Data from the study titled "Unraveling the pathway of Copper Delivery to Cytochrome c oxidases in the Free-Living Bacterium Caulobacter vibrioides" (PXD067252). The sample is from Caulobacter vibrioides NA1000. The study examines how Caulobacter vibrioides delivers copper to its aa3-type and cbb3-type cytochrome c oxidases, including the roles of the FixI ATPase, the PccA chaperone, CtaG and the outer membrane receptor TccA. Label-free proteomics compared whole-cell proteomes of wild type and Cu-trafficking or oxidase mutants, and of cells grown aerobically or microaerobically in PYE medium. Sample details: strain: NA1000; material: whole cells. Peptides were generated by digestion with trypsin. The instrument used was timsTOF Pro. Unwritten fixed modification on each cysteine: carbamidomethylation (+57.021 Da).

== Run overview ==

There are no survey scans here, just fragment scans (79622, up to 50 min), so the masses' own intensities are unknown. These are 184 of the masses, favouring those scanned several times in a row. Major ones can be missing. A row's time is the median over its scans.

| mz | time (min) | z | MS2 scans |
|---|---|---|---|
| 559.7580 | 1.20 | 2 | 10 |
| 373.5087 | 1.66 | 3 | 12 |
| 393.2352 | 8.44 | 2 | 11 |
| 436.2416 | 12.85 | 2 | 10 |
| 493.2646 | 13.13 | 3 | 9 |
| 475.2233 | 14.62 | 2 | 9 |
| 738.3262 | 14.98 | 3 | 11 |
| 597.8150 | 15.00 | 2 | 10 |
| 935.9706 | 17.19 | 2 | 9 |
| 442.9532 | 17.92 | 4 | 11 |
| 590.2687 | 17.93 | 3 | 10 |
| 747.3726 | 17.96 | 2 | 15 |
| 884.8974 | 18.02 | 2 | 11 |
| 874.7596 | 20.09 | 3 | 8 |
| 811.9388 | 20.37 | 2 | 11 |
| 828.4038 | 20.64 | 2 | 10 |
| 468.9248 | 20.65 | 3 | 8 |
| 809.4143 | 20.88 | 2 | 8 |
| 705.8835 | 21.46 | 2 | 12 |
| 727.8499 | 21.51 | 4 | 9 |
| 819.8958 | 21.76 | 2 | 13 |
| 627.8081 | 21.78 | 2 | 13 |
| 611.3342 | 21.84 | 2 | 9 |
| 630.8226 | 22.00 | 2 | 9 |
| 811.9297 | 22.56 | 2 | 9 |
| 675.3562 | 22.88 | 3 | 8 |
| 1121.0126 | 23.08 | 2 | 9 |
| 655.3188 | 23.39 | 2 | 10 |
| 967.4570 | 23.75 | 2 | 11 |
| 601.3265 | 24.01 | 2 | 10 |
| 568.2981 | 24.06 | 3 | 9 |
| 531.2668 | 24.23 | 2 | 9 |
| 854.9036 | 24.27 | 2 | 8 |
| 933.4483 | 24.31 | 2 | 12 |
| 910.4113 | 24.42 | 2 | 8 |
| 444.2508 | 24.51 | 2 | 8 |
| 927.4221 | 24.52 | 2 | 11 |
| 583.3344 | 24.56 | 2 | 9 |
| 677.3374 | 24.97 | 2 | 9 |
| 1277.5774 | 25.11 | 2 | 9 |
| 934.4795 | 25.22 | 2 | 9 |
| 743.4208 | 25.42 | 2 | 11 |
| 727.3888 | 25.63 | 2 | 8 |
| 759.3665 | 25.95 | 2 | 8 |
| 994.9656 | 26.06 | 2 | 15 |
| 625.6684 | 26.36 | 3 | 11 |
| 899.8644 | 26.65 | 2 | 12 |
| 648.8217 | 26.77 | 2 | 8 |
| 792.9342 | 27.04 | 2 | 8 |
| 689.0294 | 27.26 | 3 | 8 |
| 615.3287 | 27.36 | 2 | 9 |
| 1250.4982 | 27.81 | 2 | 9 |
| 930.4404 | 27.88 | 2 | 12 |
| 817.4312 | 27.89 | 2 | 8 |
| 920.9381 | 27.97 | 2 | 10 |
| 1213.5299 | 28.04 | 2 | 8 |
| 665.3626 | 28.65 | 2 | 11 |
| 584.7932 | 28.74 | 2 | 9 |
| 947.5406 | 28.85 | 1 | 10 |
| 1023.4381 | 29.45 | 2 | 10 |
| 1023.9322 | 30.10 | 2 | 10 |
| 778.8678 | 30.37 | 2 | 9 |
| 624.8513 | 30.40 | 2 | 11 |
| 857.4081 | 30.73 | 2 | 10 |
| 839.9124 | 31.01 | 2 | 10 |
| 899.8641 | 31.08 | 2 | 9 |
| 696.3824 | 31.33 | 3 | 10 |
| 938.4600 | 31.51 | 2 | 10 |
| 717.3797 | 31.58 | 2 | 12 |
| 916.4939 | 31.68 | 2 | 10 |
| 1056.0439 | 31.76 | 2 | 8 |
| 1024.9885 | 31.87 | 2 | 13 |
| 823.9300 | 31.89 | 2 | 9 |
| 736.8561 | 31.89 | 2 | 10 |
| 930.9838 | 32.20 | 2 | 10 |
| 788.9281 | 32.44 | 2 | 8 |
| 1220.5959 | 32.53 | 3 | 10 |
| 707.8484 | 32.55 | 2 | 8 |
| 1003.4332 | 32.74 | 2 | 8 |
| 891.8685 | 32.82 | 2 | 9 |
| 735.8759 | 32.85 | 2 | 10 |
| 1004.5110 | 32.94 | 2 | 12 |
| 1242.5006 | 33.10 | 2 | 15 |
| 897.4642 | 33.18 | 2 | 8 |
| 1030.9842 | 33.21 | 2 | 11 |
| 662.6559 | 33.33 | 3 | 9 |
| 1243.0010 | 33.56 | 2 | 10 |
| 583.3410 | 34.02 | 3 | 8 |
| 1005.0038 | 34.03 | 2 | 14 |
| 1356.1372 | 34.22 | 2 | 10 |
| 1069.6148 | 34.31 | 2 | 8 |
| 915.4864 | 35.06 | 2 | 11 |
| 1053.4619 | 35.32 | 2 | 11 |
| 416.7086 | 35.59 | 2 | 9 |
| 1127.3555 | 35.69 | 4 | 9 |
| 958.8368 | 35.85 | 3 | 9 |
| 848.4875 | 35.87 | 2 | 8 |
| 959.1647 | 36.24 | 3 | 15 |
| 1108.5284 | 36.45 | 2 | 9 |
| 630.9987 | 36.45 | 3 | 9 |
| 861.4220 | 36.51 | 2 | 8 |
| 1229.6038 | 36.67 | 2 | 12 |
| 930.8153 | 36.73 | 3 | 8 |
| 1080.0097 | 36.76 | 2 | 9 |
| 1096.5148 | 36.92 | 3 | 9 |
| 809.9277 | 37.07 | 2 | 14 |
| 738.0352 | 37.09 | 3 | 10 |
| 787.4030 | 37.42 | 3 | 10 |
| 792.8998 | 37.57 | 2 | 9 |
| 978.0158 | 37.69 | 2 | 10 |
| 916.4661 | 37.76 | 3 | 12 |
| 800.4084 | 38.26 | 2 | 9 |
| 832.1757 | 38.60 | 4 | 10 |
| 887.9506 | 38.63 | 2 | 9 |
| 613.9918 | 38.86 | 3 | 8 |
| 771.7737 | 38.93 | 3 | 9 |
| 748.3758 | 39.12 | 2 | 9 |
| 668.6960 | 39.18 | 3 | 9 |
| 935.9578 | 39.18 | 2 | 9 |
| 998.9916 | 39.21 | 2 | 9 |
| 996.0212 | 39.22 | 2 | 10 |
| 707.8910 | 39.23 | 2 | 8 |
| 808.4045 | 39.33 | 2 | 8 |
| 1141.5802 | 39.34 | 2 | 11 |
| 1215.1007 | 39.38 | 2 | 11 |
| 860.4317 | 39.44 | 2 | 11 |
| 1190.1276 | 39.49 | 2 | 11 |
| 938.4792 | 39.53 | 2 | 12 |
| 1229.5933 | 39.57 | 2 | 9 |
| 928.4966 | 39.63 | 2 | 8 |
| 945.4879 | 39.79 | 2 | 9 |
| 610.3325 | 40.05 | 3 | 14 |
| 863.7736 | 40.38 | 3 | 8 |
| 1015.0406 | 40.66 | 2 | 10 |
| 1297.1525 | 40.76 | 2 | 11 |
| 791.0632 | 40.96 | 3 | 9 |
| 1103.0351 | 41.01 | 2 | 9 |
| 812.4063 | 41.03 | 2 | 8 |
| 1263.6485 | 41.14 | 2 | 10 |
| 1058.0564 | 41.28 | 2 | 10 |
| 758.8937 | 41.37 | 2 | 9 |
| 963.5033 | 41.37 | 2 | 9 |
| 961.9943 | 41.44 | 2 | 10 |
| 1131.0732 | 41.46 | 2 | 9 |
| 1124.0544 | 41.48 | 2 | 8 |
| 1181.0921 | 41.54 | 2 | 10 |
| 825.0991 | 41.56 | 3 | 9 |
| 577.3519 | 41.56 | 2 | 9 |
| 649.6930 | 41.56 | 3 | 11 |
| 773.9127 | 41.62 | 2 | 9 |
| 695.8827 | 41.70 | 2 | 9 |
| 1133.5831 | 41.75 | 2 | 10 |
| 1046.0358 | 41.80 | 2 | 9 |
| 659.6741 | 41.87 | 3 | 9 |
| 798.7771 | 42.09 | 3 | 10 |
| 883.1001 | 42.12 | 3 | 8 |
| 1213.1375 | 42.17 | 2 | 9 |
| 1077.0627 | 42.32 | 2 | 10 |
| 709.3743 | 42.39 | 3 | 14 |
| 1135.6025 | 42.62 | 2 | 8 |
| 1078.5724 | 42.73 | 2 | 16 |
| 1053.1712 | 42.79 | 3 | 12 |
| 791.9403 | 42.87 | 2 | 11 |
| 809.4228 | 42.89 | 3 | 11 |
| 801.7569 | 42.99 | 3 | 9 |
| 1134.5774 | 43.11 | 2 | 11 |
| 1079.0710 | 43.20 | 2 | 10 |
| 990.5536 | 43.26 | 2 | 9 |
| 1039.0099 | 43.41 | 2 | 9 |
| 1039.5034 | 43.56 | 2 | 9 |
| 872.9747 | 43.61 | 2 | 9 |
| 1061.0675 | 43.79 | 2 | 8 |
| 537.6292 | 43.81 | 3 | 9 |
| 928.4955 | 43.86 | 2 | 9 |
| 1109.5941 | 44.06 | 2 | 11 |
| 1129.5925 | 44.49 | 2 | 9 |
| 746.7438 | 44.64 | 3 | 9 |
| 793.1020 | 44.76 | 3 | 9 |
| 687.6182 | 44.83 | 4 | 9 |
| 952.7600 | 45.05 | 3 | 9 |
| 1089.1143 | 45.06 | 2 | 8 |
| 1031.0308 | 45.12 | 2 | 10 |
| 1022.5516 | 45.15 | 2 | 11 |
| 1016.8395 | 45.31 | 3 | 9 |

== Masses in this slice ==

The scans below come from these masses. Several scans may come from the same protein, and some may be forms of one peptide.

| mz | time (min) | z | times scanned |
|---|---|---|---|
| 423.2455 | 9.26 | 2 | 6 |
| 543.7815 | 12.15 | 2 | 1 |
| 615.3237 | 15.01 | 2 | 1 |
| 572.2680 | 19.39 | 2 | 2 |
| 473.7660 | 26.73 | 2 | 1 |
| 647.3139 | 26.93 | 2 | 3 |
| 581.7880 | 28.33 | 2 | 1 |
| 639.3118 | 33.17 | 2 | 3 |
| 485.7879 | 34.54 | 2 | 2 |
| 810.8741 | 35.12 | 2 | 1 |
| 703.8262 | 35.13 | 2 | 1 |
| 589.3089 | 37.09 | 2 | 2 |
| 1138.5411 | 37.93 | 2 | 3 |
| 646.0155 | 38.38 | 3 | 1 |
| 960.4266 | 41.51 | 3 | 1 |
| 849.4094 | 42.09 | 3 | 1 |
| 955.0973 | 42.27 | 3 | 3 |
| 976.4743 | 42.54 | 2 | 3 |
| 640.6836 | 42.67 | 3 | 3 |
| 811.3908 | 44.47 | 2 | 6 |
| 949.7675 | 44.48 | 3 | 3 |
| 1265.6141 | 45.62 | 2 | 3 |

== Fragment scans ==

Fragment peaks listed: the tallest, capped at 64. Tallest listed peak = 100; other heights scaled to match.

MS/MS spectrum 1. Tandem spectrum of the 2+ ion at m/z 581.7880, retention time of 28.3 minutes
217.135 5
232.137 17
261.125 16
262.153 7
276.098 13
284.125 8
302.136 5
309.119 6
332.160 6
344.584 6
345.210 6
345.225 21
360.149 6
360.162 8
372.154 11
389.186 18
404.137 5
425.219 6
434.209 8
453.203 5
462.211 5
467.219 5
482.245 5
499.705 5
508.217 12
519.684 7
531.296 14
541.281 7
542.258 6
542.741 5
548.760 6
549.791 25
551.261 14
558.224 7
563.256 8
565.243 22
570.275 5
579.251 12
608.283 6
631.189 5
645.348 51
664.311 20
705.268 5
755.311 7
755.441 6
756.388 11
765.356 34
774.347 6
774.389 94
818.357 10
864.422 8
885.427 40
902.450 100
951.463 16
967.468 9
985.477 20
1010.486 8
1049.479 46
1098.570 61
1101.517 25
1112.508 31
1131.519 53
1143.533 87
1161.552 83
Candidate: LM[Oxidation]QENWIGR [99%]
From: Leucine--tRNA ligase (leuS, B8GW27)
Peak labels: 232.137 y2, 261.125 b2, 345.225 y3, 372.154 b3-NH3, 389.186 b3, 531.296 y4, 549.791 parent-CH4SO(2+), 645.348 y5, 756.388 y6-H2O, 774.389 y6, 818.357 b6, 885.427 y7-NH3, 902.450 y7, 1049.479 y8

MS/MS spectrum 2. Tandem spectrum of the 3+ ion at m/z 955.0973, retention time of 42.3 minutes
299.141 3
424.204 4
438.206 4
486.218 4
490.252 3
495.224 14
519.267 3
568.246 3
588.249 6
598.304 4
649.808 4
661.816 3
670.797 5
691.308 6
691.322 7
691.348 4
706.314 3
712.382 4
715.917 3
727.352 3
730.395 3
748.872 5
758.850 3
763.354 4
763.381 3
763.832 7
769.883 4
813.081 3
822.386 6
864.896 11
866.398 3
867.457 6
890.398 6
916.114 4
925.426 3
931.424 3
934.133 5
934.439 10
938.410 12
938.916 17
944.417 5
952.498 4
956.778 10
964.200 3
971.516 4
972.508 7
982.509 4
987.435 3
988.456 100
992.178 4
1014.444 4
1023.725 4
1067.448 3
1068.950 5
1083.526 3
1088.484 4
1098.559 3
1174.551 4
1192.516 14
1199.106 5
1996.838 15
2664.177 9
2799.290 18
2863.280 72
Candidate: AQGFNVLHPMGWDAFGM[Oxidation]PAENAAMER [90%]
From: Leucine--tRNA ligase (leuS, B8GW27)
Peak labels: 486.218 y9-NH3(2+), 568.246 y10(2+), 588.249 y11-NH3(2+), 691.322 y6, 712.382 b7-H2O, 727.352 b13(2+), 730.395 b7, 864.896 b16(2+), 867.457 b8, 931.424 y25(3+), 938.410 b17(2+), 938.916 b17(2+) iso1, 988.456 y9, 1067.448 y19(2+), 1192.516 y11, 1996.838 y18, 2664.177 y24, 2863.280 parent

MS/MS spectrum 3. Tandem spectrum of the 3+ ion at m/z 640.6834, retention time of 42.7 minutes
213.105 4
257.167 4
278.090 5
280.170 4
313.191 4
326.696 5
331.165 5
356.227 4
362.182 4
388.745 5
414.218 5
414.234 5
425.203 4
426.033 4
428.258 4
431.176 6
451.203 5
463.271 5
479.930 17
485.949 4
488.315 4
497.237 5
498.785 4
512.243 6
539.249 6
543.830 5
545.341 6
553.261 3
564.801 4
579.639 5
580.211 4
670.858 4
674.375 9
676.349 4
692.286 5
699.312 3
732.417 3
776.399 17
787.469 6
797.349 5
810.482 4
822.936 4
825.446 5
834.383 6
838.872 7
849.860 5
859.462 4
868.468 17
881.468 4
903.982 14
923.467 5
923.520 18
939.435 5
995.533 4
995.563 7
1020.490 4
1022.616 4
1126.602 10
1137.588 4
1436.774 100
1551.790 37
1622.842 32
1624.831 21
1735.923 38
Candidate: IALADPNVMAHLEGLTVR [99%]
From: Leucine--tRNA ligase (leuS, B8GW27)
Peak labels: 488.315 y4, 545.341 y5, 674.375 y6, 776.399 y14(2+), 787.469 y7, 859.462 y16-H2O(2+), 868.468 y16(2+), 903.982 y17(2+), 995.563 y9, 1126.602 y10, 1436.774 y13, 1551.790 y14, 1622.842 y15, 1735.923 y16

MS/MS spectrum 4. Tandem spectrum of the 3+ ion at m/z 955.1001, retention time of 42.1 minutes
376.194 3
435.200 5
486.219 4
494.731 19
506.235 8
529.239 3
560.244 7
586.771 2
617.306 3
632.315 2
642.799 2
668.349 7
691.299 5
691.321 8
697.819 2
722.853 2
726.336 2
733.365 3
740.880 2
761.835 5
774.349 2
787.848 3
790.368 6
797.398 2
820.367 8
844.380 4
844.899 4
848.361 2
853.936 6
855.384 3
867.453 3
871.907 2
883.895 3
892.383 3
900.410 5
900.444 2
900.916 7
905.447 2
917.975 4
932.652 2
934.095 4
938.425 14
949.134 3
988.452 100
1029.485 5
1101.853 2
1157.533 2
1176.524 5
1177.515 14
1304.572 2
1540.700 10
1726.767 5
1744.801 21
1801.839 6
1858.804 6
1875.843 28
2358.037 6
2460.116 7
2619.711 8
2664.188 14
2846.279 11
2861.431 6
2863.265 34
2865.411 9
Same precursor as scan 2 and at about the same time. A modification may sit on another residue here, which would move the fragments between the two sites. Recurring here: that scan's b8, b17(2+), y6, y9 and y24.
Candidate: AQGFNVLHPM[Oxidation]GWDAFGMPAENAAMER [99%]
From: Leucine--tRNA ligase (leuS, B8GW27)
Peak labels: 435.200 y3, 486.219 y9-NH3(2+), 494.731 y9(2+), 506.235 y4, 560.244 y10(2+), 617.306 b6, 691.321 y6, 697.819 y13(2+), 726.336 b13-H2O(2+), 761.835 b14-H2O(2+), 820.367 y7, 844.380 b15(2+), 848.361 y15(2+), 867.453 b8, 938.425 b17(2+), 988.452 y9, 1176.524 y11, 1540.700 b14, 1726.767 b16-H2O, 1744.801 b16, 1858.804 b17-NH3, 1875.843 b17, 2358.037 b22, 2460.116 y22, 2664.188 y24

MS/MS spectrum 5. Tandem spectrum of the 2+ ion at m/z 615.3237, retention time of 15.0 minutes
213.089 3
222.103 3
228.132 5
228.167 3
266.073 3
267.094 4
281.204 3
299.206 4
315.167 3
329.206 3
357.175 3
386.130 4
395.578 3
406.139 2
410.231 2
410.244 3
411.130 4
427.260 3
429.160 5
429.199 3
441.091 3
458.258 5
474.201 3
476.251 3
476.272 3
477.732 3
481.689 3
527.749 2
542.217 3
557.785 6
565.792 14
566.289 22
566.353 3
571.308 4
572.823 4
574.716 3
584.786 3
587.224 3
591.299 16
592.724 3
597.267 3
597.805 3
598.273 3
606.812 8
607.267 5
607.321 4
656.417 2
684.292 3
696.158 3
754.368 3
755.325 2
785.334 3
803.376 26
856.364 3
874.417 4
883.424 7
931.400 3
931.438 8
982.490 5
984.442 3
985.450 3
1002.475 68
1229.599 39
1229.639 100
Candidate: VKAGAPDDEVTK [99%]
From: Leucine--tRNA ligase (leuS, B8GW27)
Peak labels: 228.167 b2, 299.206 b3, 410.244 b5-NH3, 427.260 b5, 429.199 y8-NH3(2+), 458.258 y4-H2O, 476.272 y4, 565.792 y11(2+), 591.299 y5, 606.812 parent-NH3(2+), 754.368 b8, 803.376 y7, 874.417 y8, 883.424 b9, 931.438 y9, 982.490 b10, 985.450 y10-NH3, 1002.475 y10, 1229.639 parent

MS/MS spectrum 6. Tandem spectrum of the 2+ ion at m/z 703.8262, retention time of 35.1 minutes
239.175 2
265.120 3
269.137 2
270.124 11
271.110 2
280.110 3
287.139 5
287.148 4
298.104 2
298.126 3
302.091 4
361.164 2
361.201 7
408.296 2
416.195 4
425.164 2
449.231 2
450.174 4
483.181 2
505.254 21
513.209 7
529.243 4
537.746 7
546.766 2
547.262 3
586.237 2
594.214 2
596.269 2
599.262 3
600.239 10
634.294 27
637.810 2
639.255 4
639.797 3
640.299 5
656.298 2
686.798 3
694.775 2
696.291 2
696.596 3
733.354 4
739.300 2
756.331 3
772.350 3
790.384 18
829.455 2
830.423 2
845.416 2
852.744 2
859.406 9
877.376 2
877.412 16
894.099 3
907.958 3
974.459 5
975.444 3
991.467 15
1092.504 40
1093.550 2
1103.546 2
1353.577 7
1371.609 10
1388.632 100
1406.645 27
Candidate: QWTNSGVEGSWR [99%]
From: Leucine--tRNA ligase (leuS, B8GW27)
Peak labels: 287.148 a2, 361.201 y2, 416.195 b3, 505.254 y4, 513.209 b4-NH3, 537.746 y10-H2O(2+), 546.766 y10(2+), 599.262 b5-H2O, 600.239 b5-NH3, 634.294 y5, 639.797 y11(2+), 640.299 y11(2+) iso1, 733.354 y6, 756.331 b7-NH3, 790.384 y7, 859.406 y8-H2O, 877.412 y8, 991.467 y9, 1092.504 y10, 1406.645 parent

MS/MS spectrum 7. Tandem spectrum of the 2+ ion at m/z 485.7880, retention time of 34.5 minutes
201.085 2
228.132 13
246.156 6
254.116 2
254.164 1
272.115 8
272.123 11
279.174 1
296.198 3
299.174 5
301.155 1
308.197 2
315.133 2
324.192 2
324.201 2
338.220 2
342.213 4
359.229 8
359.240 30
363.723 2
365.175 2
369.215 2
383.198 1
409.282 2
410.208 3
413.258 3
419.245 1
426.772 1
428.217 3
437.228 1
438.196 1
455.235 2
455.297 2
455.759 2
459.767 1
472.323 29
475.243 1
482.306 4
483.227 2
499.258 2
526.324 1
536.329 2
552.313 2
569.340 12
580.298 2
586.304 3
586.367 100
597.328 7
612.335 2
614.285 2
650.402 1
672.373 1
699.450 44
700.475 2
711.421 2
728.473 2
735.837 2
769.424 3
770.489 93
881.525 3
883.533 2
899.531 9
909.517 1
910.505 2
Candidate: AEALNILAR [99%]
From: Leucine--tRNA ligase (leuS, B8GW27)
Peak labels: 201.085 b2, 246.156 y2, 254.116 b3-H2O, 272.123 b3, 299.174 int. ALN, 342.213 y3-NH3, 359.240 y3, 428.217 int. EALN, 455.297 y4-NH3, 472.323 y4, 569.340 y5-NH3, 586.367 y5, 612.335 b6, 699.450 y6, 770.489 y7, 881.525 y8-H2O, 899.531 y8

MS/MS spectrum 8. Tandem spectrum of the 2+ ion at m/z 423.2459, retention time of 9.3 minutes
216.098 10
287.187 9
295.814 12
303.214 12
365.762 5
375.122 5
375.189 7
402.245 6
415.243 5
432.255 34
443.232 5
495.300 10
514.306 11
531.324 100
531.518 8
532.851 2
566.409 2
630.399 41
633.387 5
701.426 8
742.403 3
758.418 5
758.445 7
Candidate: SGAVVEKR [99%]
From: Leucine--tRNA ligase (leuS, B8GW27)
Peak labels: 216.098 b3, 303.214 y2, 432.255 y3, 531.324 y4, 630.399 y5, 701.426 y6, 758.445 y7

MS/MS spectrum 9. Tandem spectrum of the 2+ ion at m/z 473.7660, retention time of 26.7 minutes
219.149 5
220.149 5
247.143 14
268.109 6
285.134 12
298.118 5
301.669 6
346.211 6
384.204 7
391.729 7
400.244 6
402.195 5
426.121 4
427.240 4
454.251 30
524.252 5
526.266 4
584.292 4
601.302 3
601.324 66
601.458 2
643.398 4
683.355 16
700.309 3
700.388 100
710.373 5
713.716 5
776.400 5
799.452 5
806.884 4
Candidate: FVVFHAAR [99%]
From: DUF2239 domain-containing protein (CCNA_02103, A0A0H3C9I6)
Peak labels: 219.149 a2, 247.143 b2, 285.134 int. FH, 346.211 b3, 384.204 int. VFH, 454.251 y4, 584.292 y5-NH3, 601.324 y5, 700.388 y6, 799.452 y7

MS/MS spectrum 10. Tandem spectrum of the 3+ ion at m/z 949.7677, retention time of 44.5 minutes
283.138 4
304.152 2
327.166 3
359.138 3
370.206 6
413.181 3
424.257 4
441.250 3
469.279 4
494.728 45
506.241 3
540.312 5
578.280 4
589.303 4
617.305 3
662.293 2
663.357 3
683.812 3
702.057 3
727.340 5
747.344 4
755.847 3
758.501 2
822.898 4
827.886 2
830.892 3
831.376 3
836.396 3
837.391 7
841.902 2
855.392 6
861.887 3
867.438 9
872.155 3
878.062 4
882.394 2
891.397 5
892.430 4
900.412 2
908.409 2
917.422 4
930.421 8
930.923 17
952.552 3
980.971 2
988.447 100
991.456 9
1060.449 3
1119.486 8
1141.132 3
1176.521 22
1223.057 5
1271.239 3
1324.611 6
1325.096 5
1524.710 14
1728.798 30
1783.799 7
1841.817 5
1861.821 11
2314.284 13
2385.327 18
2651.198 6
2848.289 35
Against scan 2, the neutral mass is about 15.99 Da lighter. The peaks in common include scan 2's b8, b13(2+) and y9. Shifted by that mass, divided by the ion's charge: scan 2's b17(2+) to 930.421, y11 to 1176.521.
Candidate: AQGFNVLHPMGWDAFGMPAENAAMER [90%]
From: Leucine--tRNA ligase (leuS, B8GW27)
Peak labels: 359.138 int. GWD, 494.728 y9(2+), 506.241 y4, 617.305 b6, 662.293 y12(2+), 727.340 b13(2+), 827.886 b15-NH3(2+), 836.396 b15(2+), 867.438 b8, 891.397 y8, 930.421 b17(2+), 930.923 b17(2+) iso1, 988.447 y9, 1119.486 y10, 1176.521 y11, 1324.611 y24(2+), 1524.710 b14, 1728.798 b16, 1841.817 b17-H2O

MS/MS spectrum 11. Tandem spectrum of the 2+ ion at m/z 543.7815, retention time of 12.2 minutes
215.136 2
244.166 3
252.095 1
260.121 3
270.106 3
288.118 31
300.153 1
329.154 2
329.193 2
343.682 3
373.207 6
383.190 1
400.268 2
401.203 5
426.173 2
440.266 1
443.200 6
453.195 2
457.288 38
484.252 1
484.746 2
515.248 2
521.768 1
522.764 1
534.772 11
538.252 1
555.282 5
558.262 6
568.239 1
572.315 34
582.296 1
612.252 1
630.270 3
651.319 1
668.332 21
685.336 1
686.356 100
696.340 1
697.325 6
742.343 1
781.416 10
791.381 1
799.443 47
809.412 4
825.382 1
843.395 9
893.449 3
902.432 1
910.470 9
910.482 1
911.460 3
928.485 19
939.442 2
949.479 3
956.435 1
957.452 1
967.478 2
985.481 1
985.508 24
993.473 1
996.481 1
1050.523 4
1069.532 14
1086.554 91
Candidate: TGEINDGRPK [99%]
From: Leucine--tRNA ligase (leuS, B8GW27)
Peak labels: 244.166 y2, 260.121 a3, 270.106 b3-H2O, 288.118 b3, 300.153 int. GEI, 329.154 int. DGR, 343.682 y6(2+), 373.207 a4, 383.190 b4-H2O, 400.268 y3, 401.203 b4, 440.266 y4-NH3, 443.200 int. NDGR, 457.288 y4, 484.252 y9-H2O(2+), 484.746 y9-NH3(2+), 515.248 b5, 534.772 parent-H2O(2+), 555.282 y5-NH3, 572.315 y5, 630.270 b6, 686.356 y6, 799.443 y7, 825.382 b8-H2O, 843.395 b8, 910.470 y8-H2O, 911.460 y8-NH3, 928.485 y8, 985.508 y9, 1086.554 parent

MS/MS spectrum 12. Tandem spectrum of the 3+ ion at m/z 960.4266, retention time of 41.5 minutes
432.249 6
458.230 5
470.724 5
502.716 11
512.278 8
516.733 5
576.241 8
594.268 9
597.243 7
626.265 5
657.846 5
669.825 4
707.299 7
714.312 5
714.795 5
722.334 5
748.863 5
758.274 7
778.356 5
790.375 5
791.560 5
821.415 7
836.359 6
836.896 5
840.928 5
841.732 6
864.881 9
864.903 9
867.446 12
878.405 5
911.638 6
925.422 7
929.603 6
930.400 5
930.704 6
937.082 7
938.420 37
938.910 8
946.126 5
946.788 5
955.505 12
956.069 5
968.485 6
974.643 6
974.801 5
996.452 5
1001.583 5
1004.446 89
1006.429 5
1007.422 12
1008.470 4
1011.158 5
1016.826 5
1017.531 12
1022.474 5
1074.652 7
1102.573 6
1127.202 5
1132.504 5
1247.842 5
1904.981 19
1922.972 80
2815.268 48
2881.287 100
Relative to scan 4, this peptide measures about 15.98 Da heavier. Shared peaks include that scan's b8 and b17(2+). Moved by the same mass: scan 4's y7 to 836.359, y9 to 1004.446.
Candidate: AQGFNVLHPMGWDAFGM[Oxidation]PAENAAM[Oxidation]ER [60%]
From: Leucine--tRNA ligase (leuS, B8GW27), if the peptide is right
Peak labels: 576.241 y10(2+), 669.825 b12(2+), 836.359 y7, 864.903 b16(2+), 867.446 b8, 938.420 b17(2+), 1004.446 y9, 1022.474 b19(2+)

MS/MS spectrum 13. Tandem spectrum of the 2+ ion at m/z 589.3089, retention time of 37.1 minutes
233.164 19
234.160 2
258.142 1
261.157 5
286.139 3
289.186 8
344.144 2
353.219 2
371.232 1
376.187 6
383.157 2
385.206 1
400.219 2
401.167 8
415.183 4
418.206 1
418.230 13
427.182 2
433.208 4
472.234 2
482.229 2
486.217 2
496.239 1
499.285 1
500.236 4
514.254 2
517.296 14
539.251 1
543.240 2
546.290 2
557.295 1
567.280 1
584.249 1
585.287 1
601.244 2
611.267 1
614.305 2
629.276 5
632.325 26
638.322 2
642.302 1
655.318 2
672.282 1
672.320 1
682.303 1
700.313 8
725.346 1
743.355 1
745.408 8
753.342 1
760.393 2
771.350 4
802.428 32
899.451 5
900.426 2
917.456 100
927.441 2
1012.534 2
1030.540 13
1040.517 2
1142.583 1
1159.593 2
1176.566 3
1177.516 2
Candidate: FLDGLDVEAAK [99%]
From: Leucine--tRNA ligase (leuS, B8GW27)
Peak labels: 233.164 a2, 261.157 b2, 286.139 int. LDG, 289.186 y3, 344.144 int. DVE, 376.187 b3, 385.206 int. GLDV, 400.219 y4-H2O, 401.167 int. DGLD, 415.183 int. DVEA, 418.230 y4, 433.208 b4, 499.285 y5-H2O, 517.296 y5, 546.290 b5, 632.325 y6, 745.408 y7, 760.393 b7, 802.428 y8, 899.451 y9-H2O, 900.426 y9-NH3, 917.456 y9, 1012.534 y10-H2O, 1030.540 y10

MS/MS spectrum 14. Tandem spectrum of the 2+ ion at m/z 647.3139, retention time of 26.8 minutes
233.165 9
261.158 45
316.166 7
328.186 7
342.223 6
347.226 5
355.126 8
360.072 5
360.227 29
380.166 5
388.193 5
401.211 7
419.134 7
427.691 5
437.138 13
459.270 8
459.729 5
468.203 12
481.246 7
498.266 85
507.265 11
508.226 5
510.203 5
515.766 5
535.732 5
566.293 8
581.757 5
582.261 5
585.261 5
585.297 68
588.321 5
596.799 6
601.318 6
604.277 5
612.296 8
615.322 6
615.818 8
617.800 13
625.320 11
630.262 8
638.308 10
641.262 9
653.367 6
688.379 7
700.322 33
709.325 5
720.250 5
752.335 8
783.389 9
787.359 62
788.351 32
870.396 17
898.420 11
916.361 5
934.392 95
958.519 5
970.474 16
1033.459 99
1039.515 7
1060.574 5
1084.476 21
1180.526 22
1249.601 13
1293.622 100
Candidate: LFVM[Oxidation]SDSPPER [99%]
From: Leucine--tRNA ligase (leuS, B8GW27)
Peak labels: 233.165 a2, 261.158 b2, 360.227 b3, 401.211 y3, 481.246 y4-NH3, 498.266 y4, 507.265 b4, 508.226 y9-H2O(2+), 581.757 y10-H2O(2+), 582.261 y10-NH3(2+), 585.297 y5, 638.308 parent-H2O(2+), 700.322 y6, 709.325 b6, 787.359 y7, 870.396 y8-CH4SO, 934.392 y8, 1033.459 y9, 1180.526 y10

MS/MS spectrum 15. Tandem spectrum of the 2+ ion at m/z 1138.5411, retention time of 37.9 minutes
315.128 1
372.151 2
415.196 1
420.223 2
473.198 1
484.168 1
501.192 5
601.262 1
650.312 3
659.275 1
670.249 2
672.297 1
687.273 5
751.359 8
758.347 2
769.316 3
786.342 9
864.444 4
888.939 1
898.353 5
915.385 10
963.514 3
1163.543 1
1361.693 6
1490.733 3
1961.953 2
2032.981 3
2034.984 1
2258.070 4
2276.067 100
Candidate: NEAGEWVEPSDVVITTEGSTR [99%]
From: Leucine--tRNA ligase (leuS, B8GW27)
Peak labels: 315.128 b3, 372.151 b4, 415.196 int. EWV, 420.223 y4, 473.198 a5, 484.168 b5-NH3, 501.192 b5, 650.312 y6, 659.275 a6, 670.249 b6-NH3, 687.273 b6, 751.359 y7, 758.347 a7, 769.316 b7-NH3, 786.342 b7, 864.444 y8, 898.353 b8-NH3, 915.385 b8, 963.514 y9, 1361.693 y13, 1490.733 y14, 1961.953 y18, 2032.981 y19, 2276.067 parent

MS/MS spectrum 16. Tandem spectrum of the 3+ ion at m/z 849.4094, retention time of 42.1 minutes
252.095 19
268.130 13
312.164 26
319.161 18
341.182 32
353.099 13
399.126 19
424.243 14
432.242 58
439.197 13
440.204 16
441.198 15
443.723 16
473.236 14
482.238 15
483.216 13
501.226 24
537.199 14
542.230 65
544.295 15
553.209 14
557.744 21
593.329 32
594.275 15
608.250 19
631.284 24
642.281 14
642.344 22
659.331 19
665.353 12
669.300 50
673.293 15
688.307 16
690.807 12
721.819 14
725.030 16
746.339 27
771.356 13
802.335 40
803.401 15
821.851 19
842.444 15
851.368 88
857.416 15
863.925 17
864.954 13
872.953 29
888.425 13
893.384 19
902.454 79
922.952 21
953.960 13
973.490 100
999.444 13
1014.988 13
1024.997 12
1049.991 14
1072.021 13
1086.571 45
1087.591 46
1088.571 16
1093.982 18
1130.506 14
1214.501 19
Candidate: EASVNWDPVDM[Oxidation]TVLANEQVIDGK [90%]
From: Leucine--tRNA ligase (leuS, B8GW27)
Peak labels: 319.161 y3, 432.242 y4, 473.236 a5, 483.216 b5-H2O, 501.226 b5, 593.329 y11(2+), 642.344 y6-NH3, 669.300 b6-H2O, 802.335 b7, 863.925 y16-H2O(2+), 872.953 y16(2+), 902.454 y8, 973.490 y9, 1014.988 y18-NH3(2+), 1086.571 y10

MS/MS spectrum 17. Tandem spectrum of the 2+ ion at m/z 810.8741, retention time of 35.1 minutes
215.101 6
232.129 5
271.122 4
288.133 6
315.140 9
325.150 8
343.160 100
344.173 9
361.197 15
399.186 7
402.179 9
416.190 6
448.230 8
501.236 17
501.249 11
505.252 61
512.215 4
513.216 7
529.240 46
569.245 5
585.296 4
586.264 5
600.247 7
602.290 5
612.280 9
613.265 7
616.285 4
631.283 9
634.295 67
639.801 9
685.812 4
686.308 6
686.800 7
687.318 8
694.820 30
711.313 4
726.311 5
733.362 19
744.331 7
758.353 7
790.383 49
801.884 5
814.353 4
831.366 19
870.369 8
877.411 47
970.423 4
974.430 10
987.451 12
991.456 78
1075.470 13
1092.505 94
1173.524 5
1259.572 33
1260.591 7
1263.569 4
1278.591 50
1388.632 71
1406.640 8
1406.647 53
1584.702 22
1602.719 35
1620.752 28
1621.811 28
Compared with scan 6, the neutral mass is about 214.10 Da heavier. Recurring here: that scan's y4, y5, y6, y7, y8, y9, y10 and y11(2+).
Candidate: DVQWTNSGVEGSWR [99%]
From: Leucine--tRNA ligase (leuS, B8GW27)
Peak labels: 215.101 b2, 288.133 int. WT, 325.150 b3-H2O, 343.160 b3, 344.173 y2-NH3, 361.197 y2, 402.179 int. WTN, 416.190 int. QWT, 448.230 y3, 501.249 a4, 505.252 y4, 512.215 b4-NH3, 529.240 b4, 612.280 b5-H2O, 613.265 b5-NH3, 616.285 y5-H2O, 631.283 y11-NH3(2+), 634.295 y5, 639.801 y11(2+), 694.820 y12-H2O(2+), 726.311 b6-H2O, 733.362 y6, 744.331 b6, 790.383 y7, 831.366 b7, 870.369 b8-H2O, 877.411 y8, 970.423 b9-NH3, 974.430 y9-NH3, 987.451 b9, 991.456 y9, 1075.470 y10-NH3, 1092.505 y10, 1173.524 b11, 1260.591 y11-H2O, 1278.591 y11, 1388.632 y12-H2O, 1406.647 y12

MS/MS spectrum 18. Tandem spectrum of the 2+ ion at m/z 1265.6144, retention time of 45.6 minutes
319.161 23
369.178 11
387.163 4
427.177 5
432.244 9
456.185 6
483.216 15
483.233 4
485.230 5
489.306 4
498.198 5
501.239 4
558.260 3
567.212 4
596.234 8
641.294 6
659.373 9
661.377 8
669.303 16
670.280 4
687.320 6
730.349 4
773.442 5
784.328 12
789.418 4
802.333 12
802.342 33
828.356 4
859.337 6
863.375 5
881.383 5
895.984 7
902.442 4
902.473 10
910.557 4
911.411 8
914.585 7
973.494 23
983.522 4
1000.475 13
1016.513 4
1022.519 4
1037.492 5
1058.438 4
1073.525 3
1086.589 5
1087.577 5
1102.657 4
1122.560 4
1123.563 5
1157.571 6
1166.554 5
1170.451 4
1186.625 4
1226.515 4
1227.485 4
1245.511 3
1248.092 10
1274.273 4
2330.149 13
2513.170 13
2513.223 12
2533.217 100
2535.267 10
Compared with scan 16, this peptide measures about 15.99 Da lighter. Recurring here: that scan's b5, b7, y3, y4, y8, y9 and y10.
Candidate: EASVNWDPVDMTVLANEQVIDGK [90%]
From: Leucine--tRNA ligase (leuS, B8GW27)
Peak labels: 319.161 y3, 369.178 b4-H2O, 432.244 y4, 483.216 b5-H2O, 501.239 b5, 659.373 y6, 669.303 b6-H2O, 670.280 b6-NH3, 687.320 b6, 784.328 b7-H2O, 802.333 b7, 881.383 b8-H2O, 902.442 y8, 973.494 y9, 1086.589 y10, 1226.515 b11-H2O, 1227.485 b11-NH3, 2330.149 y21

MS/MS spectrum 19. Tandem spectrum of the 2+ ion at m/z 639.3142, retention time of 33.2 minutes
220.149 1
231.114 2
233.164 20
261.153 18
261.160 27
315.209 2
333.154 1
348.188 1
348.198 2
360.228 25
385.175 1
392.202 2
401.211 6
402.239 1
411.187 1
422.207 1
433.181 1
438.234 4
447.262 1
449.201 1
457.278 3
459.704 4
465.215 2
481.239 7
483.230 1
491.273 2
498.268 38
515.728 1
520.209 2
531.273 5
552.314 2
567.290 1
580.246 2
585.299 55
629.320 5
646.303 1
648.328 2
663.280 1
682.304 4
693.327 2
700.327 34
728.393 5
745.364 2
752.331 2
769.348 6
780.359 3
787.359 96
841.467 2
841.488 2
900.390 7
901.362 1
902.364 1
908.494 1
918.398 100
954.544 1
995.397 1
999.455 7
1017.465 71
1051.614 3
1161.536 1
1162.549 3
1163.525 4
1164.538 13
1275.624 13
Relative to scan 14, this peptide measures about 16.00 Da lighter. Recurring here: scan 14's b2, b3, y3, y4, y5, y6 and y7. Shifted by that mass: scan 14's b4 to 491.273, b6 to 693.327, y8 to 918.398, y9 to 1017.465, y10 to 1164.538.
Candidate: LFVMSDSPPER [99%]
From: Leucine--tRNA ligase (leuS, B8GW27)
Peak labels: 231.114 int. VM, 233.164 a2, 261.160 b2, 360.228 b3, 385.175 y7-H2O(2+), 401.211 y3, 411.187 int. SPPE, 459.704 y8(2+), 465.215 int. FVMS, 481.239 y4-NH3, 491.273 b4, 498.268 y4, 567.290 y5-H2O, 585.299 y5, 693.327 b6, 700.327 y6, 769.348 y7-H2O, 780.359 b7, 787.359 y7, 900.390 y8-H2O, 918.398 y8, 999.455 y9-H2O, 1017.465 y9, 1164.538 y10

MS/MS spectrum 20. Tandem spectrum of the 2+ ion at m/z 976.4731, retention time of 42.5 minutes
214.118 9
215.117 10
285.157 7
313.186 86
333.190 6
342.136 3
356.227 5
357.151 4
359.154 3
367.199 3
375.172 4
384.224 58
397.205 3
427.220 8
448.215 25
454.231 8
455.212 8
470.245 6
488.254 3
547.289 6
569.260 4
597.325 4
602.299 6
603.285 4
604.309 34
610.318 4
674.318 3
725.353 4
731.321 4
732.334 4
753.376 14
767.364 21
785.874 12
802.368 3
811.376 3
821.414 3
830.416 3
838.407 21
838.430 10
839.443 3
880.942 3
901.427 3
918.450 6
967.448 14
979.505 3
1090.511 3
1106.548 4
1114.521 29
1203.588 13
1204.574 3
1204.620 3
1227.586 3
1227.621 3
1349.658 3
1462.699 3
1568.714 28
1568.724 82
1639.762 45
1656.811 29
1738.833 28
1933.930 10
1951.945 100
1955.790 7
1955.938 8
Candidate: NVVAPEDIFEAYGVDSAR [99%]
From: Leucine--tRNA ligase (leuS, B8GW27)
Peak labels: 214.118 b2, 313.186 b3, 333.190 y3, 356.227 a4, 359.154 int. GVDS, 367.199 b4-NH3, 384.224 b4, 397.205 int. VAPE, 448.215 y4, 455.212 int. PEDI, 547.289 y5, 604.309 y6, 610.318 b6, 725.353 b7, 731.321 int. PEDIFE, 767.364 y7, 811.376 y15-H2O(2+), 821.414 b8-NH3, 838.407 y8, 838.430 b8, 967.448 y9, 1114.521 b10, 1227.586 y11, 1568.724 y14, 1639.762 y15, 1738.833 y16, 1951.945 parent

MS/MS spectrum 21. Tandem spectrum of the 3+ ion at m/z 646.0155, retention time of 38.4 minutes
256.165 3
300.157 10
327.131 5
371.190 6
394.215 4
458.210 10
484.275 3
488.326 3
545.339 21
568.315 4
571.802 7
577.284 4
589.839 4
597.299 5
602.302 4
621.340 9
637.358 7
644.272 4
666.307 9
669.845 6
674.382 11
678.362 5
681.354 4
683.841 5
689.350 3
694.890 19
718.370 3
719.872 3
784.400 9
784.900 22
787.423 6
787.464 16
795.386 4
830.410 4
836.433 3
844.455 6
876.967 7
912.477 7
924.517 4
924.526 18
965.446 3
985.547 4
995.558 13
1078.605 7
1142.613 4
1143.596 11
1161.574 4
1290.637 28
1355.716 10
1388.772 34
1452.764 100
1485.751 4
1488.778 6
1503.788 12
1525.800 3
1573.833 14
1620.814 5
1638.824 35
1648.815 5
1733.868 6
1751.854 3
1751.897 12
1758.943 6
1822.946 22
Compared with scan 3, this peptide measures about 16.00 Da heavier. Shared peaks include scan 3's y4, y5, y6, y7 and y9. Shifted by that mass, divided by the ion's charge: scan 3's y10 to 1142.613, y13 to 1452.764, y14(2+) to 784.400, y15 to 1638.824, y16 to 1751.897.
Candidate: IALADPNVM[Oxidation]AHLEGLTVR [99%]
From: Leucine--tRNA ligase (leuS, B8GW27)
Peak labels: 256.165 int. ALA, 300.157 int. LAD, 327.131 int. DPN, 371.190 int. ALAD, 458.210 int. PNVM[Oxidation], 484.275 b5, 488.326 y4, 545.339 y5, 571.802 y10(2+), 621.340 y11(2+), 669.845 y12-NH3(2+), 674.382 y6, 678.362 y12(2+), 718.370 y13-NH3(2+), 784.400 y14(2+), 787.464 y7, 924.526 y8, 995.558 y9, 1078.605 y10-CH4SO, 1142.613 y10, 1355.716 y12, 1388.772 y13-CH4SO, 1452.764 y13, 1503.788 y14-CH4SO, 1620.814 y15-H2O, 1638.824 y15, 1733.868 y16-H2O, 1751.897 y16, 1758.943 y17-CH4SO, 1822.946 y17

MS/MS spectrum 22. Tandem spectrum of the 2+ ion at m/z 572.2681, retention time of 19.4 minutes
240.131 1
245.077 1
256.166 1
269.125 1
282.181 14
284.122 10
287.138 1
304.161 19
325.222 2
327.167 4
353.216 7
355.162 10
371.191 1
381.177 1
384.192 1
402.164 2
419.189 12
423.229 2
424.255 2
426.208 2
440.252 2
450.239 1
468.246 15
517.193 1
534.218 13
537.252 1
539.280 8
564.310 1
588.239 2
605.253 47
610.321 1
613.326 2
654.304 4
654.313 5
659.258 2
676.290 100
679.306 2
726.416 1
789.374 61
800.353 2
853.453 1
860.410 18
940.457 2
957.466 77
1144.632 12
Candidate: ADPALAADDER [99%]
From: Leucine--tRNA ligase (leuS, B8GW27)
Peak labels: 245.077 int. DE, 256.166 int. ALA, 282.181 int. PAL, 284.122 b3, 287.138 y2-NH3, 304.161 y2, 327.167 a4, 353.216 int. PALA, 355.162 b4, 371.191 int. LAAD, 402.164 y3-NH3, 419.189 y3, 424.255 int. PALAA, 440.252 a5, 450.239 b5-H2O, 468.246 b5, 517.193 y4-NH3, 534.218 y4, 539.280 b6, 605.253 y5, 610.321 b7, 659.258 y6-NH3, 676.290 y6, 789.374 y7, 860.410 y8, 957.466 y9

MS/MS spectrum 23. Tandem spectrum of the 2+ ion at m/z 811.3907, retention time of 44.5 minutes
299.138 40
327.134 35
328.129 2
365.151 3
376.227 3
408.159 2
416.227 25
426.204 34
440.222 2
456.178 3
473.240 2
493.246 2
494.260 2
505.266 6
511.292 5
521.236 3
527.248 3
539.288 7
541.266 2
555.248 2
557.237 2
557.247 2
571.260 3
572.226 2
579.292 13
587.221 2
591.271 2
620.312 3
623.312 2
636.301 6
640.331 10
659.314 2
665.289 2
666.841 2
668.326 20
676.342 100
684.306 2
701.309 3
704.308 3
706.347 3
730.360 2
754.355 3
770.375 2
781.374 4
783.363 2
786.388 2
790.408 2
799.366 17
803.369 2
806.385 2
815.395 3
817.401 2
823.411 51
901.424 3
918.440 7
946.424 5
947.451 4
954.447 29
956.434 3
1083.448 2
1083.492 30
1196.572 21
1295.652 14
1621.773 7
Candidate: YYVLEMFPYPSGR [99%]
From: Leucine--tRNA ligase (leuS, B8GW27)
Peak labels: 299.138 a2, 327.134 b2, 408.159 int. EMF, 416.227 y4, 426.204 b3, 473.240 int. VLEM, 505.266 int. YVLE, 511.292 a4, 539.288 b4, 579.292 y5, 640.331 a5, 659.314 y6-NH3, 668.326 b5, 676.342 y6, 781.374 b6-H2O, 799.366 b6, 806.385 y7-NH3, 823.411 y7, 918.440 a7, 946.424 b7, 954.447 y8, 1083.492 y9, 1196.572 y10, 1295.652 y11, 1621.773 parent

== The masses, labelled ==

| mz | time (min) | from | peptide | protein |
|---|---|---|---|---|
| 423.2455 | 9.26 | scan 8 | SGAVVEKR | leuS |
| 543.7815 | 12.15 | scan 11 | TGEINDGRPK | leuS |
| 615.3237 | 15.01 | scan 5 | VKAGAPDDEVTK | leuS |
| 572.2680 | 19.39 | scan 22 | ADPALAADDER | leuS |
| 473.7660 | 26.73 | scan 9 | FVVFHAAR | DUF2239 domain-containing protein (A0A0H3C9I6) |
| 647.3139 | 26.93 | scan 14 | LFVM[Oxidation]SDSPPER | leuS |
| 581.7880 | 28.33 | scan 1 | LM[Oxidation]QENWIGR | leuS |
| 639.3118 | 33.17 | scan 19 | LFVMSDSPPER | leuS |
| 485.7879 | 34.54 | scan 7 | AEALNILAR | leuS |
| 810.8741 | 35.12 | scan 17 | DVQWTNSGVEGSWR | leuS |
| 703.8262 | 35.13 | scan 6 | QWTNSGVEGSWR | leuS |
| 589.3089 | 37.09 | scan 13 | FLDGLDVEAAK | leuS |
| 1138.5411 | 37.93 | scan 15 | NEAGEWVEPSDVVITTEGSTR | leuS |
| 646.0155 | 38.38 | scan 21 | IALADPNVM[Oxidation]AHLEGLTVR | leuS |
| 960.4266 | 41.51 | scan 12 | AQGFNVLHPMGWDAFGM[Oxidation]PAENAAM[Oxidation]ER (uncertain) | leuS, if the peptide is right |
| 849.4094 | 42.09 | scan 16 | EASVNWDPVDM[Oxidation]TVLANEQVIDGK | leuS |
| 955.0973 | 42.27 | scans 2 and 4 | AQGFNVLHPM[Oxidation]GWDAFGMPAENAAMER | leuS |
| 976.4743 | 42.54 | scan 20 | NVVAPEDIFEAYGVDSAR | leuS |
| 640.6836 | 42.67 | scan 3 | IALADPNVMAHLEGLTVR | leuS |
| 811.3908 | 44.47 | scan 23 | YYVLEMFPYPSGR | leuS |
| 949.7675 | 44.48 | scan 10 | AQGFNVLHPMGWDAFGMPAENAAMER | leuS |
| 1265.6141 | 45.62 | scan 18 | EASVNWDPVDMTVLANEQVIDGK | leuS |

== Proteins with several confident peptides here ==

- Scans 1, 2, 3, 4, 5, 6, 7, 8, 10, 11, 13, 14, 15, 16, 17, 18, 19, 20, 21, 22 and 23: 16 peptides of Leucine--tRNA ligase (leuS, B8GW27). These scans cover residues 25-47, 68-93, 153-175, 179-186, 218-226, 394-404, 585-605, 630-672, 752-760, 791-801 and 817-846 of its 861 residues. Scan 12 may belong here too.